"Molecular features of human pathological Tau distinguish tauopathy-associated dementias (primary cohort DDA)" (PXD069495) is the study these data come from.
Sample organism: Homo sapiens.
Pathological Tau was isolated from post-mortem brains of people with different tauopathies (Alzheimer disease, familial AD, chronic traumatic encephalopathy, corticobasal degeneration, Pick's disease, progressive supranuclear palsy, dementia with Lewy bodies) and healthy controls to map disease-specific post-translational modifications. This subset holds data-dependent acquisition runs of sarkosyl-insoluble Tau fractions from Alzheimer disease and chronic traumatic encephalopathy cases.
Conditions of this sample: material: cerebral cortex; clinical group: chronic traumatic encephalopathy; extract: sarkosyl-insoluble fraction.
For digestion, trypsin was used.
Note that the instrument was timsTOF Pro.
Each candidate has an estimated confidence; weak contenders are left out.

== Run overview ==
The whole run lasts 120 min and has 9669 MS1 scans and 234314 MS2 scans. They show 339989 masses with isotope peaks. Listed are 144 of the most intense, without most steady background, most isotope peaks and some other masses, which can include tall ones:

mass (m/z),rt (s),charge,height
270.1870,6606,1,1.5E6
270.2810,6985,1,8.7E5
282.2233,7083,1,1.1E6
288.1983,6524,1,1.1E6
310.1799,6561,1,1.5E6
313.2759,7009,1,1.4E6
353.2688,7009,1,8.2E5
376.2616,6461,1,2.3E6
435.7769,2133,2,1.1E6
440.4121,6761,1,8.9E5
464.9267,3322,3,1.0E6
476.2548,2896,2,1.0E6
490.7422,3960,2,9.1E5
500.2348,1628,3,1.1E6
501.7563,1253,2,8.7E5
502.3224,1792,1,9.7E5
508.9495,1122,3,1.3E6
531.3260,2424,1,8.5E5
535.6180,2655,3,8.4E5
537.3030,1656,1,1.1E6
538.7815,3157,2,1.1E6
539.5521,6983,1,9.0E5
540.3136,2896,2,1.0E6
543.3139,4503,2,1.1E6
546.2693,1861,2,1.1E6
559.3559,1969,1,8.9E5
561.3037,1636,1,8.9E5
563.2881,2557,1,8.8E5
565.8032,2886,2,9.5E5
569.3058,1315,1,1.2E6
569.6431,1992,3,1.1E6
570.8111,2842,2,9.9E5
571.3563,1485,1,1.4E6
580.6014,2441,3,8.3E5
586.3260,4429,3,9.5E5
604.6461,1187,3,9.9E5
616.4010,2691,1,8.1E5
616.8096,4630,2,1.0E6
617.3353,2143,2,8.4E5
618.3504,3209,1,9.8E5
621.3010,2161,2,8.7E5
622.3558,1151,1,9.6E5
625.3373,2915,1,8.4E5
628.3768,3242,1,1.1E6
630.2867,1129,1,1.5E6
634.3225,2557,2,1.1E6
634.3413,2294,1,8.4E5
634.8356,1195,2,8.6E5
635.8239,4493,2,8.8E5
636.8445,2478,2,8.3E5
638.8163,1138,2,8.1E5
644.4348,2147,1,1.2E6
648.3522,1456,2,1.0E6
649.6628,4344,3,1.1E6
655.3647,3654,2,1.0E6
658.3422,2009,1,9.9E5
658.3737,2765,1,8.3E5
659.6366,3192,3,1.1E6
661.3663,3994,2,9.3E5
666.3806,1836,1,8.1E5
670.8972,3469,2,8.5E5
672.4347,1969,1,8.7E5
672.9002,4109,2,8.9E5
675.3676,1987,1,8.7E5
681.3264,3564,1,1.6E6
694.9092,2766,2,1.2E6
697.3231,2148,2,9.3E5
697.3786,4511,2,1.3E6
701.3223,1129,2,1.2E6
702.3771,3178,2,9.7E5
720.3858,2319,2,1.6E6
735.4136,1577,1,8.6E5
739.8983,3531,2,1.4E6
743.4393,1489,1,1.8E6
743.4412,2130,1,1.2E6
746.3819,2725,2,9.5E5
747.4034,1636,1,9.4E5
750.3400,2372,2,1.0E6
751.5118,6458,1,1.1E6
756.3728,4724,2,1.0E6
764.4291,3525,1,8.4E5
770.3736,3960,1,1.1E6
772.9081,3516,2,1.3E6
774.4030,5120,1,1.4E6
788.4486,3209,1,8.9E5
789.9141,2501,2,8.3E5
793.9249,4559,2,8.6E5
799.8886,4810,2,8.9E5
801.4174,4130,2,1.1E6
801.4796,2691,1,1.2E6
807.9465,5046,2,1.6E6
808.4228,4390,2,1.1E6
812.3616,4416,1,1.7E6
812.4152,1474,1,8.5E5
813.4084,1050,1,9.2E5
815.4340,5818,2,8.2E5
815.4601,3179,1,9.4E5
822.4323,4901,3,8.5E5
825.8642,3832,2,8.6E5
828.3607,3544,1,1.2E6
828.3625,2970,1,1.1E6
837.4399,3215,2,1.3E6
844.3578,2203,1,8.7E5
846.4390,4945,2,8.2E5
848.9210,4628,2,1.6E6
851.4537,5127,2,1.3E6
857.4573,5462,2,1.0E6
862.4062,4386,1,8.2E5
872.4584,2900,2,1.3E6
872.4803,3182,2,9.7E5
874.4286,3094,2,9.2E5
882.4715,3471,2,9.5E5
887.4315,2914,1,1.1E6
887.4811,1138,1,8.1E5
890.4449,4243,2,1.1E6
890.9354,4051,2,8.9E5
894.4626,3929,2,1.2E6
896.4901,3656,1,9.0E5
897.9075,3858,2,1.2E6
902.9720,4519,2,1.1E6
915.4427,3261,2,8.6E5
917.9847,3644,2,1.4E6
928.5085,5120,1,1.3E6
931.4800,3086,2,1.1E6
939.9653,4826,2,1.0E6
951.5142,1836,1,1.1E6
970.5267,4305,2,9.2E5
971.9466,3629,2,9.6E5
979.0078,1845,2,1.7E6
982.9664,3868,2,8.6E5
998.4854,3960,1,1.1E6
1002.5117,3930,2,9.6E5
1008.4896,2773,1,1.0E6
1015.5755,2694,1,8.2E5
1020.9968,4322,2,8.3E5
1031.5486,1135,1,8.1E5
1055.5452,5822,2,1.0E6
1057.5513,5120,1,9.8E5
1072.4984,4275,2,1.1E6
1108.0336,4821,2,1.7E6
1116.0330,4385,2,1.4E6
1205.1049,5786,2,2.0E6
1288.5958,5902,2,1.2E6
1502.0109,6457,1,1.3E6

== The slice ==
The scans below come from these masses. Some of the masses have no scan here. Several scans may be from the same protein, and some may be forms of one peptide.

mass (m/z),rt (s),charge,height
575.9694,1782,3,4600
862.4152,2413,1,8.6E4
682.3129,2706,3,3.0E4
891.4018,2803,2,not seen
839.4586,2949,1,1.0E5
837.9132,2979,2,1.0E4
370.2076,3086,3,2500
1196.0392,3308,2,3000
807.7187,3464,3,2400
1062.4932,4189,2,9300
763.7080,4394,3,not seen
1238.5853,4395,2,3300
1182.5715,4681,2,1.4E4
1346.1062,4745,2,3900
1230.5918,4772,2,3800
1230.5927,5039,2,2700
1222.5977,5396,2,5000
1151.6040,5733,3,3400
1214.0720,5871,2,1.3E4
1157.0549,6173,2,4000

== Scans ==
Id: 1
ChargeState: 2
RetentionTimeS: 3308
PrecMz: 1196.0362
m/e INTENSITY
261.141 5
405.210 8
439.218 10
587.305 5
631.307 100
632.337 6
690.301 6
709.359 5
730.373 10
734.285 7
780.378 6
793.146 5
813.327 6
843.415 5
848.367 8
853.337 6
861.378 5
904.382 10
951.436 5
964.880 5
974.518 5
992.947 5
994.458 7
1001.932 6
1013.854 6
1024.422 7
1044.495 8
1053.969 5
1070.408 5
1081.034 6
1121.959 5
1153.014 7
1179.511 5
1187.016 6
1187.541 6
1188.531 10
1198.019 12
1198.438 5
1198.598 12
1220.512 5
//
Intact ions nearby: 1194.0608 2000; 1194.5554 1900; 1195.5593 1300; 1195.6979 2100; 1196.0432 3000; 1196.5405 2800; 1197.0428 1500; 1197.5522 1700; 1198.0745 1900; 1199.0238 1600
First choice: QTSC(+71.04)QDGLSQDLNEAVPETER
Match confidence: 0.90
Assignments:
405.210 → y3
631.307 → y5
730.373 → y6
1044.495 → y9
734.285 → b6
904.382 → b8
1187.541 → precursor-NH3^2

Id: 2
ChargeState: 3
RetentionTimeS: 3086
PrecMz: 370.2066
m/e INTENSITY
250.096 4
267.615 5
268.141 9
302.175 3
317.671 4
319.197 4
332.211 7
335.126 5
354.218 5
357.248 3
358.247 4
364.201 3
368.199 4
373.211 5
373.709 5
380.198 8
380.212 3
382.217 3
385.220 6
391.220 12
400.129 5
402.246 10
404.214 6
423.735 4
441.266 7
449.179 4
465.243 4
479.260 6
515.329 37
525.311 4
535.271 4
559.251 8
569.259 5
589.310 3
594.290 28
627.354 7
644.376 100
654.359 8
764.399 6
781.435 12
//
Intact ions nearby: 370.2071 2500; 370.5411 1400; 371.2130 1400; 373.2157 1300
First choice: DLVHELVQR
Match confidence: 0.98
Assignments:
402.246 → y3
515.329 → y4
644.376 → y5
781.435 → y6
391.220 → y6^2
465.243 → b4
594.290 → b5
385.220 → y3-NH3
627.354 → y5-NH3
764.399 → y6-NH3
382.217 → y6-H2O^2
364.201 → precursor-H2O^3
479.260 → internal LVHE

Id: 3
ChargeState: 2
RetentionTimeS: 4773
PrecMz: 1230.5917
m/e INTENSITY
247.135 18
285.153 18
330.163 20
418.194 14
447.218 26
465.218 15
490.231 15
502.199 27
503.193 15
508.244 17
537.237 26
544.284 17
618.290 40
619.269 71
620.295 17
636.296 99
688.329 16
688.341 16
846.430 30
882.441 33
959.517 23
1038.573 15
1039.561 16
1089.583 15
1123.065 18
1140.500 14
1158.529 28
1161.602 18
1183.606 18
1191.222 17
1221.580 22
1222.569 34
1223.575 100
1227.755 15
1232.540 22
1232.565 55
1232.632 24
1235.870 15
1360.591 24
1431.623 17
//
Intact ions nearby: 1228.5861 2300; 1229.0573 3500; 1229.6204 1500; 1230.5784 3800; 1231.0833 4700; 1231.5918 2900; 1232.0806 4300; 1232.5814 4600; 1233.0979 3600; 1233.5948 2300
First choice: QTYSGVPIIAANM(+15.99)DTVGTFEMAK
Match confidence: 0.55
Runners-up: none of these - 0.45
Assignments:
882.441 → y8
537.237 → b5
636.296 → b6
846.430 → b8
959.517 → b9
618.290 → b6-H2O
619.269 → b6-NH3
1221.580 → precursor-H2O^2

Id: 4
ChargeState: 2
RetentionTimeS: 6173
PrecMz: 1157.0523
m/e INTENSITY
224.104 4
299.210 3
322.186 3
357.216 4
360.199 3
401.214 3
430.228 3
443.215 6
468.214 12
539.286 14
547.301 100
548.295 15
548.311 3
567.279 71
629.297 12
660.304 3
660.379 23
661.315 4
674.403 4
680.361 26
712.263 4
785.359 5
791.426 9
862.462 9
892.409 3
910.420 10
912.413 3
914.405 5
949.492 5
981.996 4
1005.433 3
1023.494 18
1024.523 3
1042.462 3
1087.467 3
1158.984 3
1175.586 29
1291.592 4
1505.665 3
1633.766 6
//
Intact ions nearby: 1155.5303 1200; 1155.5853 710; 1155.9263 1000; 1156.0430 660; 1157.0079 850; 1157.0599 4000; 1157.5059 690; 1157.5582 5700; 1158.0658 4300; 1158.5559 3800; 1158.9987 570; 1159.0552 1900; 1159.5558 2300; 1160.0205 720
First choice: (-17.03)-QLENVLDDLDPESAMLPAGFR
Match confidence: 0.99
Assignments:
322.186 → y2
547.301 → y5
660.379 → y6
791.426 → y7
862.462 → y8
949.492 → y9
1175.586 → y11
1633.766 → y15
468.214 → b4
567.279 → b5
680.361 → b6
910.420 → b8
1023.494 → b9
892.409 → b8-H2O
1505.665 → b14-NH3
539.286 → a5
443.215 → internal VLDD
629.297 → internal PESAML

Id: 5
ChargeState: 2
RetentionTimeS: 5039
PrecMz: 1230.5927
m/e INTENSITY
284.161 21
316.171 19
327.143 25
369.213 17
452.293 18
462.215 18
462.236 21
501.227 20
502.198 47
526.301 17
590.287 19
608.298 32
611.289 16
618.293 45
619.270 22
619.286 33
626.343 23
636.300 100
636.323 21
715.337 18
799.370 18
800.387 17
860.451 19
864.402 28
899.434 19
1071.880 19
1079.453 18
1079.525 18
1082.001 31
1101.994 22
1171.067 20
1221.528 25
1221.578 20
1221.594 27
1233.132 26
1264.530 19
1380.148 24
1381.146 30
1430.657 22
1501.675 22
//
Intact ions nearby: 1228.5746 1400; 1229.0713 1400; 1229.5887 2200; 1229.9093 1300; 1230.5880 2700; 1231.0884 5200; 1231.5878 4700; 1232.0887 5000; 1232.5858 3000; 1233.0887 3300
First choice: QTYSGVPIIAANMDTVGTFEM(+15.99)AK
Match confidence: 0.60
Runners-up: none of these - 0.40
Assignments:
799.370 → y7
1430.657 → y13
1501.675 → y14
636.300 → b6
618.293 → b6-H2O
619.270 → b6-NH3
715.337 → b7-H2O
1221.594 → precursor-H2O^2

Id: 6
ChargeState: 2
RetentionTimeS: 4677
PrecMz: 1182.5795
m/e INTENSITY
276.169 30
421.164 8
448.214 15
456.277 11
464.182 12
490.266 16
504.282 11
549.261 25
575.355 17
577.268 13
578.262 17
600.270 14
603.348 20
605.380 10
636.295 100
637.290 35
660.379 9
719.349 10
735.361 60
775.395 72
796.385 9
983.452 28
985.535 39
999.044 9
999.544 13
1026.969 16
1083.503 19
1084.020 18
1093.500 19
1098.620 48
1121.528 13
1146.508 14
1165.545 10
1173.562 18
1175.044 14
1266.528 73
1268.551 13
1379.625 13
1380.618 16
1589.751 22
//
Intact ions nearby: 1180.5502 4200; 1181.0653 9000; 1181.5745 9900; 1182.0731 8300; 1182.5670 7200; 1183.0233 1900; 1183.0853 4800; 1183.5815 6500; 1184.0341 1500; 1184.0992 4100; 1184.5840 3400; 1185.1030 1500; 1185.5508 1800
First choice: VVISGFGDPLIC(+71.04)DNQVSTGDTR
Match confidence: 0.99
Assignments:
276.169 → y2
448.214 → y4
549.261 → y5
636.295 → y6
735.361 → y7
1266.528 → y11
1379.625 → y12
1589.751 → y14
983.452 → y18^2
1026.969 → y19^2
1083.503 → y20^2
456.277 → b5
603.348 → b6
660.379 → b7
775.395 → b8
985.535 → b10
1098.620 → b11
575.355 → a6
1173.562 → precursor-H2O^2
1380.618 → y12+i

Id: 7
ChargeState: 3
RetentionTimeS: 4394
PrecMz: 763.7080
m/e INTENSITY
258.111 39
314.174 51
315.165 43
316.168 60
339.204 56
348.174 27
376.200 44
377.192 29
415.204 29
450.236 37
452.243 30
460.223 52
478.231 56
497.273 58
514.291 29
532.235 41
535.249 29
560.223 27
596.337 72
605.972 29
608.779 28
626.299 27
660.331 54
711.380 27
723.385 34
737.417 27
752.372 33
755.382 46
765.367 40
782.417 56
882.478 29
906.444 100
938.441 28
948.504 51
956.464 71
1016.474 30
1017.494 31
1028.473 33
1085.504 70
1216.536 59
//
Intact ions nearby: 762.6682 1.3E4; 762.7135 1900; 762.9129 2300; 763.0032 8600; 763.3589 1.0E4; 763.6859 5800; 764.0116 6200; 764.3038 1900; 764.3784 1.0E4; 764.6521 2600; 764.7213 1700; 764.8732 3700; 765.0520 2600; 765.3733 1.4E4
First choice: TGVGYPQLSAVMEC(+71.04)ADAAHGLK
Match confidence: 0.90
Assignments:
711.380 → y7
782.417 → y8
956.464 → y9
1085.504 → y10
1216.536 → y11
608.779 → y11^2
906.444 → y17^2
1016.474 → y19^2
315.165 → b4
478.231 → b5
938.441 → y9-H2O
460.223 → b5-H2O
450.236 → a5
258.111 → internal ADA
339.204 → internal PQL
497.273 → internal PQLSA
596.337 → internal PQLSAV

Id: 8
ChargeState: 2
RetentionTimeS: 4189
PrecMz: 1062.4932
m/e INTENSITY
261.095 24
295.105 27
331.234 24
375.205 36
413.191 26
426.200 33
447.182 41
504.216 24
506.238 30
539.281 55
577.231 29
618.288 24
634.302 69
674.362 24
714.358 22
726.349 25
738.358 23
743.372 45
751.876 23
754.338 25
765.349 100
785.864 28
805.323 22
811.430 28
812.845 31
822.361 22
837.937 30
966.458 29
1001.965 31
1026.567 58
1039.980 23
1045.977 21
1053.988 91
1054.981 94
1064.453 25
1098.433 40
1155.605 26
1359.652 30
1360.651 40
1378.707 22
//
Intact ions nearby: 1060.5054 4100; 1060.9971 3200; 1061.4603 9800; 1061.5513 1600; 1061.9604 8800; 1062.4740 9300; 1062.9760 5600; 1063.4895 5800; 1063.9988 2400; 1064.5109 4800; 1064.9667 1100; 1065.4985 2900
First choice: NLFMQMGM(+15.99)EPNENAAVIAK
Match confidence: 0.90
Assignments:
331.234 → y3
1026.567 → y10
1155.605 → y11
1359.652 → y13
375.205 → b3
506.238 → b4
634.302 → b5
765.349 → b6
822.361 → b7
1098.433 → b9
805.323 → b7-NH3
1053.988 → precursor-NH3^2
1360.651 → y13+i

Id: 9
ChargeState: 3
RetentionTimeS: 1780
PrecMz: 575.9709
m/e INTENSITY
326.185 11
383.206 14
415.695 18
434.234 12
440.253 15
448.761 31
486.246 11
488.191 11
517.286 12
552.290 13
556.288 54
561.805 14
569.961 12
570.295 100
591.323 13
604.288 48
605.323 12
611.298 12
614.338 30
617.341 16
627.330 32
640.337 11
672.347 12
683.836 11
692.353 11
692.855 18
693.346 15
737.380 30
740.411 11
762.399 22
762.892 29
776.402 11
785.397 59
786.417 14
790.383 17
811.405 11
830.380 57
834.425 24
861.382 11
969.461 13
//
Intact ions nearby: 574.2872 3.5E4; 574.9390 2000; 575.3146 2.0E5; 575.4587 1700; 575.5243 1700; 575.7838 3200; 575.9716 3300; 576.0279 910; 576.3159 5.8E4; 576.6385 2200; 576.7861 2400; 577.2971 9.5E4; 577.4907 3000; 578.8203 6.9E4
First choice: RPEMLLRPESC(+71.04)PAR
Match confidence: 0.99
Assignments:
604.288 → y5
830.380 → y7
415.695 → y7^2
672.347 → y11^2
785.397 → y13^2
383.206 → b3
627.330 → b5
740.411 → b6
448.761 → b7^2
561.805 → b9^2
605.323 → b10^2
692.353 → b11^2
776.402 → b13^2
326.185 → y3-NH3
969.461 → y8-NH3
440.253 → b7-NH3^2
683.836 → b11-NH3^2
569.961 → precursor-H2O^3
570.295 → precursor-NH3^3

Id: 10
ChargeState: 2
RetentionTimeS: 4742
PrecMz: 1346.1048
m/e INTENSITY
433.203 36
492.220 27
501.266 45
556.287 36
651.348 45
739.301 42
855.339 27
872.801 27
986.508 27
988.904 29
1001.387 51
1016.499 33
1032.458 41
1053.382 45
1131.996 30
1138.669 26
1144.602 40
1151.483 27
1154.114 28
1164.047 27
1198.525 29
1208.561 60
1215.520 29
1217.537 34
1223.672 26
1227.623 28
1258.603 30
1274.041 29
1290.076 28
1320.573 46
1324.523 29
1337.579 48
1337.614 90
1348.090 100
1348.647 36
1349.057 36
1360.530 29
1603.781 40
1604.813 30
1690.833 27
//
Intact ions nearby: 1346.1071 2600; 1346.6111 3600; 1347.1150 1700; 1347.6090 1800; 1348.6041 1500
First choice: NFTFNDDFSPSSTSSADLSGLGAEPK
Match confidence: 0.60
Runners-up: none of these - 0.40
Assignments:
501.266 → y5
986.508 → y10
1144.602 → y12
1603.781 → y17
1690.833 → y18
739.301 → b6
1001.387 → b8
492.220 → b4-H2O
1337.579 → precursor-NH3^2

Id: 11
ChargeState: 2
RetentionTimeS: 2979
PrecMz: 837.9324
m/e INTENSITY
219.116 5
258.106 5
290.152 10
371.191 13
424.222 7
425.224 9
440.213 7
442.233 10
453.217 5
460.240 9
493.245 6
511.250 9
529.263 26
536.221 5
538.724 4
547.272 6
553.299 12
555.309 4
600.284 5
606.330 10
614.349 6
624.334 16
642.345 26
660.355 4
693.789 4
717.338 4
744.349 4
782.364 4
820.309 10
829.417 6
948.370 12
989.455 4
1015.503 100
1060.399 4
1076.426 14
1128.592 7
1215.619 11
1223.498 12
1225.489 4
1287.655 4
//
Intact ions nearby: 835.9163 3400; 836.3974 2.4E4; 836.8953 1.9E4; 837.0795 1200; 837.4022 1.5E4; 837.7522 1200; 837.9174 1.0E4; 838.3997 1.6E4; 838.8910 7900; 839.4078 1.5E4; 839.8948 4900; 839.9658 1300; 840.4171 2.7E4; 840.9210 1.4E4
First choice: STSLASIPGEEIQQSK
Match confidence: 0.60
Runners-up: none of these - 0.40
Assignments:
1015.503 → y9
1128.592 → y10
1215.619 → y11
460.240 → b5
547.272 → b6
660.355 → b7
258.106 → b3-H2O
371.191 → b4-H2O
442.233 → b5-H2O
529.263 → b6-H2O
642.345 → b7-H2O
829.417 → precursor-NH3^2

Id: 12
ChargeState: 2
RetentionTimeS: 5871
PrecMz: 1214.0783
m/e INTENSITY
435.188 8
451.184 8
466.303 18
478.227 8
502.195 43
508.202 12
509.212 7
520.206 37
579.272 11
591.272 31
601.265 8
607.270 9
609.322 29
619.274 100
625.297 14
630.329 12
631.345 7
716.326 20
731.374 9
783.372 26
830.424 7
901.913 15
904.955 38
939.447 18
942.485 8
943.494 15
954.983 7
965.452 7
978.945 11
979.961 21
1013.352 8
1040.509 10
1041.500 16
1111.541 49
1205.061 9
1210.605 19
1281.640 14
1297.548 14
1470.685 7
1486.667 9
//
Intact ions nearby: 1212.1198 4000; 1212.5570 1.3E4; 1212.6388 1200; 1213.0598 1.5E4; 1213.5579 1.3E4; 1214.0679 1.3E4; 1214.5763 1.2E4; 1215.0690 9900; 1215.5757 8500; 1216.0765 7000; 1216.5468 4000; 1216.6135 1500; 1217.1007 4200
First choice: (-17.03)-QTYSGVPIIAANMDTVGTFEMAK
Match confidence: 0.90
Assignments:
478.227 → y4
625.297 → y5
783.372 → y7
904.955 → y17^2
520.206 → b5
619.274 → b6
716.326 → b7
942.485 → b9
502.195 → b5-H2O
601.265 → b6-H2O
1205.061 → precursor-H2O^2
435.188 → internal GTFE
466.303 → internal PIIAA

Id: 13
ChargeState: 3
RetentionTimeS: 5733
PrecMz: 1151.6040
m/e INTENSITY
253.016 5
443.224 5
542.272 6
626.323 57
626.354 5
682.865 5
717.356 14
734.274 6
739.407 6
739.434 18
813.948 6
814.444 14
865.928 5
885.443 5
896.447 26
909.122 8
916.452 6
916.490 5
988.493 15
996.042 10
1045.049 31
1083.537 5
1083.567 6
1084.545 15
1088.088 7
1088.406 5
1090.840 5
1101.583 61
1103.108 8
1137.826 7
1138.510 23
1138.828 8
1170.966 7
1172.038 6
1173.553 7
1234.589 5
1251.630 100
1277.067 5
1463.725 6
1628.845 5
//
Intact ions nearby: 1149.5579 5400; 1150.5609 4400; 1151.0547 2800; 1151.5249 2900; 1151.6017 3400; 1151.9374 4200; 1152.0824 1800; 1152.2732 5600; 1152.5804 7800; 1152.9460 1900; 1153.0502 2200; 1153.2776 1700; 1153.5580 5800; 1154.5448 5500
First choice: HGLSSVDSLPLDELPSTVQLLPAPTPAPDSTAAR
Match confidence: 0.60
Runners-up: none of these - 0.40
Assignments:
717.356 → y7
885.443 → y9
443.224 → y9^2
1083.537 → y11
542.272 → y11^2
1251.630 → y13
626.323 → y13^2
682.865 → y14^2
739.407 → y15^2
896.447 → b9
1463.725 → b14
988.493 → b19^2
1045.049 → b20^2
1101.583 → b21^2
1234.589 → y13-NH3
865.928 → b17-H2O^2
626.354 → internal PSTVQL

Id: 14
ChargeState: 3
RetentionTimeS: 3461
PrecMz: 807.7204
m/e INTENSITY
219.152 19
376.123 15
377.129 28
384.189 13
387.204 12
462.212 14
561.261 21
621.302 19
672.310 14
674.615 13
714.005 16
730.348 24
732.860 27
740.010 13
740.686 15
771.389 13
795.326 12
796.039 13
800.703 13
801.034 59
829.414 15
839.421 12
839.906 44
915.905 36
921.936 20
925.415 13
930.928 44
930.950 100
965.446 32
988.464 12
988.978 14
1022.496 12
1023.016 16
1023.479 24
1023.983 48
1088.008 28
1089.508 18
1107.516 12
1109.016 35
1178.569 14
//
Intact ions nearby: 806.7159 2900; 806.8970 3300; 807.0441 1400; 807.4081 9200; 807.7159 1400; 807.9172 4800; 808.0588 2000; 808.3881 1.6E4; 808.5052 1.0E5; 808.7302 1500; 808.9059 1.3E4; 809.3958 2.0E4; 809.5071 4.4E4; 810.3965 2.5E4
First choice: FVEANPSPDASQHSSFFIESPK
Match confidence: 0.90
Assignments:
1178.569 → y10
732.860 → y13^2
930.950 → y17^2
1023.479 → y19^2
1088.008 → y20^2
561.261 → b5
1089.508 → b20^2
921.936 → y17-H2O^2
915.905 → b17-H2O^2
219.152 → a2
1023.983 → y19^2+i

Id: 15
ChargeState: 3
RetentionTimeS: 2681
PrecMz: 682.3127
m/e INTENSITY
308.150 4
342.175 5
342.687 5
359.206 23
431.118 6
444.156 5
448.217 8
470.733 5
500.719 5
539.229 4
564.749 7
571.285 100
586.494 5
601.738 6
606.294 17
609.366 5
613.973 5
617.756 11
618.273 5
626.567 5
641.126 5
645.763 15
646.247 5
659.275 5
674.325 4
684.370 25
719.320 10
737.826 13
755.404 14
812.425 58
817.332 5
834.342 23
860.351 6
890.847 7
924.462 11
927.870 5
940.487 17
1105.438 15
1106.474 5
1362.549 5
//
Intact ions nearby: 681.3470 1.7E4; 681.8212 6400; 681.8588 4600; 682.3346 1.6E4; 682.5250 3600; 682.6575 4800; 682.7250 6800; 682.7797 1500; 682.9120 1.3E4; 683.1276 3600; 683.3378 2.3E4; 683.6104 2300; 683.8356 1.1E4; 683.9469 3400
First choice: KFDGPC(+71.04)DPC(+71.04)QGALPDPSR
Match confidence: 0.99
Assignments:
359.206 → y3
571.285 → y5
684.370 → y6
342.687 → y6^2
755.404 → y7
812.425 → y8
940.487 → y9
606.294 → y11^2
448.217 → b4
719.320 → b6
834.342 → b7
1105.438 → b9
645.763 → b11^2
737.826 → b13^2
342.175 → y3-NH3
817.332 → b7-NH3
444.156 → internal DGPC(+71.04)

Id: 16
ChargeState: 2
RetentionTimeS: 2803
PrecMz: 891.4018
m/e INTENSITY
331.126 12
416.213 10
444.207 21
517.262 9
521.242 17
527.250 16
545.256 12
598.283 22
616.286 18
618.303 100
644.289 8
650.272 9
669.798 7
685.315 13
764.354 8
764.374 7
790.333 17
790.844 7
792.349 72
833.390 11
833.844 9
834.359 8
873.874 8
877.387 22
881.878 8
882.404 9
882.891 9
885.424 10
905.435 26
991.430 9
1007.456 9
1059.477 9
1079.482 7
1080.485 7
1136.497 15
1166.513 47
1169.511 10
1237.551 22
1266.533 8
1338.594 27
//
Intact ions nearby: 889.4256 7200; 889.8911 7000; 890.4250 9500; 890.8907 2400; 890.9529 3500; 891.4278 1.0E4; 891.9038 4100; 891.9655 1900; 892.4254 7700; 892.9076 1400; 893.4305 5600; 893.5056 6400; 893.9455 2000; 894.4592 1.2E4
First choice: SADGLTASC(+71.04)LC(+71.04)PATC(+71.04)R
Match confidence: 0.99
Assignments:
521.242 → y4
618.303 → y5
792.349 → y6
905.435 → y7
1079.482 → y8
1166.513 → y9
1237.551 → y10
1338.594 → y11
669.798 → y11^2
331.126 → b4
444.207 → b5
545.256 → b6
616.286 → b7
527.250 → b6-H2O
598.283 → b7-H2O
685.315 → b8-H2O
416.213 → a5
517.262 → a6
882.404 → precursor-H2O^2
882.891 → precursor-NH3^2
1080.485 → y8+i

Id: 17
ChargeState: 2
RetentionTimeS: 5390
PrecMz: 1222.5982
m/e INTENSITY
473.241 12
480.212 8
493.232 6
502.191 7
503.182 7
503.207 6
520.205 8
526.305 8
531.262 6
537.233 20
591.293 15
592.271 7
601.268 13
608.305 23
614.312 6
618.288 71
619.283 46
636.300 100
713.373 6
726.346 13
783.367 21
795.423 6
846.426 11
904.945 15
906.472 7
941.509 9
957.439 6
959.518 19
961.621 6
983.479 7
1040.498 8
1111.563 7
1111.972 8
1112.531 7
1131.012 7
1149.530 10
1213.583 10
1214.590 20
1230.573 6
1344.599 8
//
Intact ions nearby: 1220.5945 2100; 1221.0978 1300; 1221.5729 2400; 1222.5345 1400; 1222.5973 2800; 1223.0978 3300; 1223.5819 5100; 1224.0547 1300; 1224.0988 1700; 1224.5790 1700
Compared with scan 12, this peptide measures about 17.04 Da heavier. Shared peaks include that scan's y7 and y17^2. Shifted by that mass: that scan's b5 to 537.233, b6 to 636.300, b9 to 959.518.
First choice: QTYSGVPIIAANMDTVGTFEMAK
Match confidence: 0.90
Assignments:
726.346 → y6
783.367 → y7
983.479 → y9
904.945 → y17^2
480.212 → b4
537.233 → b5
636.300 → b6
846.426 → b8
959.518 → b9
520.205 → b5-NH3
618.288 → b6-H2O
941.509 → b9-H2O
608.305 → a6
1213.583 → precursor-H2O^2

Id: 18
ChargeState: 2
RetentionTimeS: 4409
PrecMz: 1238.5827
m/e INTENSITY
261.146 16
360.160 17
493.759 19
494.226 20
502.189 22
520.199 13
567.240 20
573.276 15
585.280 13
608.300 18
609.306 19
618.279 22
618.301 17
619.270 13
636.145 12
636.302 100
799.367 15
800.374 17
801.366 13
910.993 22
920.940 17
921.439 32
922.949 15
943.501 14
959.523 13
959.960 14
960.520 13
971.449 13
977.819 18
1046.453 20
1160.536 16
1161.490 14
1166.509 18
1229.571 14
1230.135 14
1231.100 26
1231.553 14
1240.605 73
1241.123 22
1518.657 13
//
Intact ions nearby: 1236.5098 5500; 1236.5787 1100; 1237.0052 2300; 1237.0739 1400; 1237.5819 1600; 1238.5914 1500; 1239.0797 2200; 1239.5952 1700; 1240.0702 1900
Relative to scan 17, this peptide measures about 31.97 Da heavier. Shared peaks include that scan's b6 and b9. Moved by the same mass, divided by the ion's charge: scan 17's y17^2 to 920.940.
First choice: QTYSGVPIIAANM(+15.99)DTVGTFEM(+15.99)AK
Match confidence: 0.60
Runners-up: none of these - 0.40
Assignments:
494.226 → y4
799.367 → y7
920.940 → y17^2
636.302 → b6
959.523 → b9
520.199 → b5-NH3
618.279 → b6-H2O
619.270 → b6-NH3
1229.571 → precursor-H2O^2
921.439 → y17^2+i
960.520 → b9+i

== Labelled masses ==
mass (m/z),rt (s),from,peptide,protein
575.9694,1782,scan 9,RPEMLLRPESC(+71.04)PAR,AGRN
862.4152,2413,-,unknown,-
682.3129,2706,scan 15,KFDGPC(+71.04)DPC(+71.04)QGALPDPSR,AGRN
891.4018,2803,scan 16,SADGLTASC(+71.04)LC(+71.04)PATC(+71.04)R,AGRN
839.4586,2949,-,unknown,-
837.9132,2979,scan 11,STSLASIPGEEIQQSK (uncertain),"PPP1R9A, if the peptide is right"
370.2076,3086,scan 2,DLVHELVQR,TNFAIP8L3
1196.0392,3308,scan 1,QTSC(+71.04)QDGLSQDLNEAVPETER,PPP1R9A
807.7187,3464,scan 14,FVEANPSPDASQHSSFFIESPK,KCNB1
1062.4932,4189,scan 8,NLFMQMGM(+15.99)EPNENAAVIAK,PPP1R9A
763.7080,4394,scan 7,TGVGYPQLSAVMEC(+71.04)ADAAHGLK,GMPR2
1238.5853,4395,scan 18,QTYSGVPIIAANM(+15.99)DTVGTFEM(+15.99)AK (uncertain),"GMPR2, if the peptide is right"
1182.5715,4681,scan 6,VVISGFGDPLIC(+71.04)DNQVSTGDTR,AGRN
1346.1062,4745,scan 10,NFTFNDDFSPSSTSSADLSGLGAEPK (uncertain),"PPP1R9A, if the peptide is right"
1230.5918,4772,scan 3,QTYSGVPIIAANM(+15.99)DTVGTFEMAK (uncertain),"GMPR2, if the peptide is right"
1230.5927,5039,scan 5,QTYSGVPIIAANMDTVGTFEM(+15.99)AK (uncertain),"GMPR2, if the peptide is right"
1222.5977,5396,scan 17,QTYSGVPIIAANMDTVGTFEMAK,GMPR2
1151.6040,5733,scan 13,HGLSSVDSLPLDELPSTVQLLPAPTPAPDSTAAR (uncertain),"PRRT3, if the peptide is right"
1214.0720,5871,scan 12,(-17.03)-QTYSGVPIIAANMDTVGTFEMAK,GMPR2
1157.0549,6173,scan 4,(-17.03)-QLENVLDDLDPESAMLPAGFR,TMOD2

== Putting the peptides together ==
- Scans 1 and 8: 2 peptides of Neurabin-1 (PPP1R9A, Q9ULJ8). These scans cover residues 68-86 and 857-877 of its 1098 residues. Scans 10 and 11 may belong here too.
- Scans 6, 9, 15 and 16: 4 peptides of Agrin (AGRN, O00468). These scans cover residues 92-113, 262-277, 312-329 and 339-352 of its 2068 residues.
- Scans 7, 12 and 17: 2 peptides of GMP reductase 2 (GMPR2, Q9P2T1). These scans cover residues 43-65 and 192-213 of its 348 residues. Scans 3, 5 and 18 may belong here too.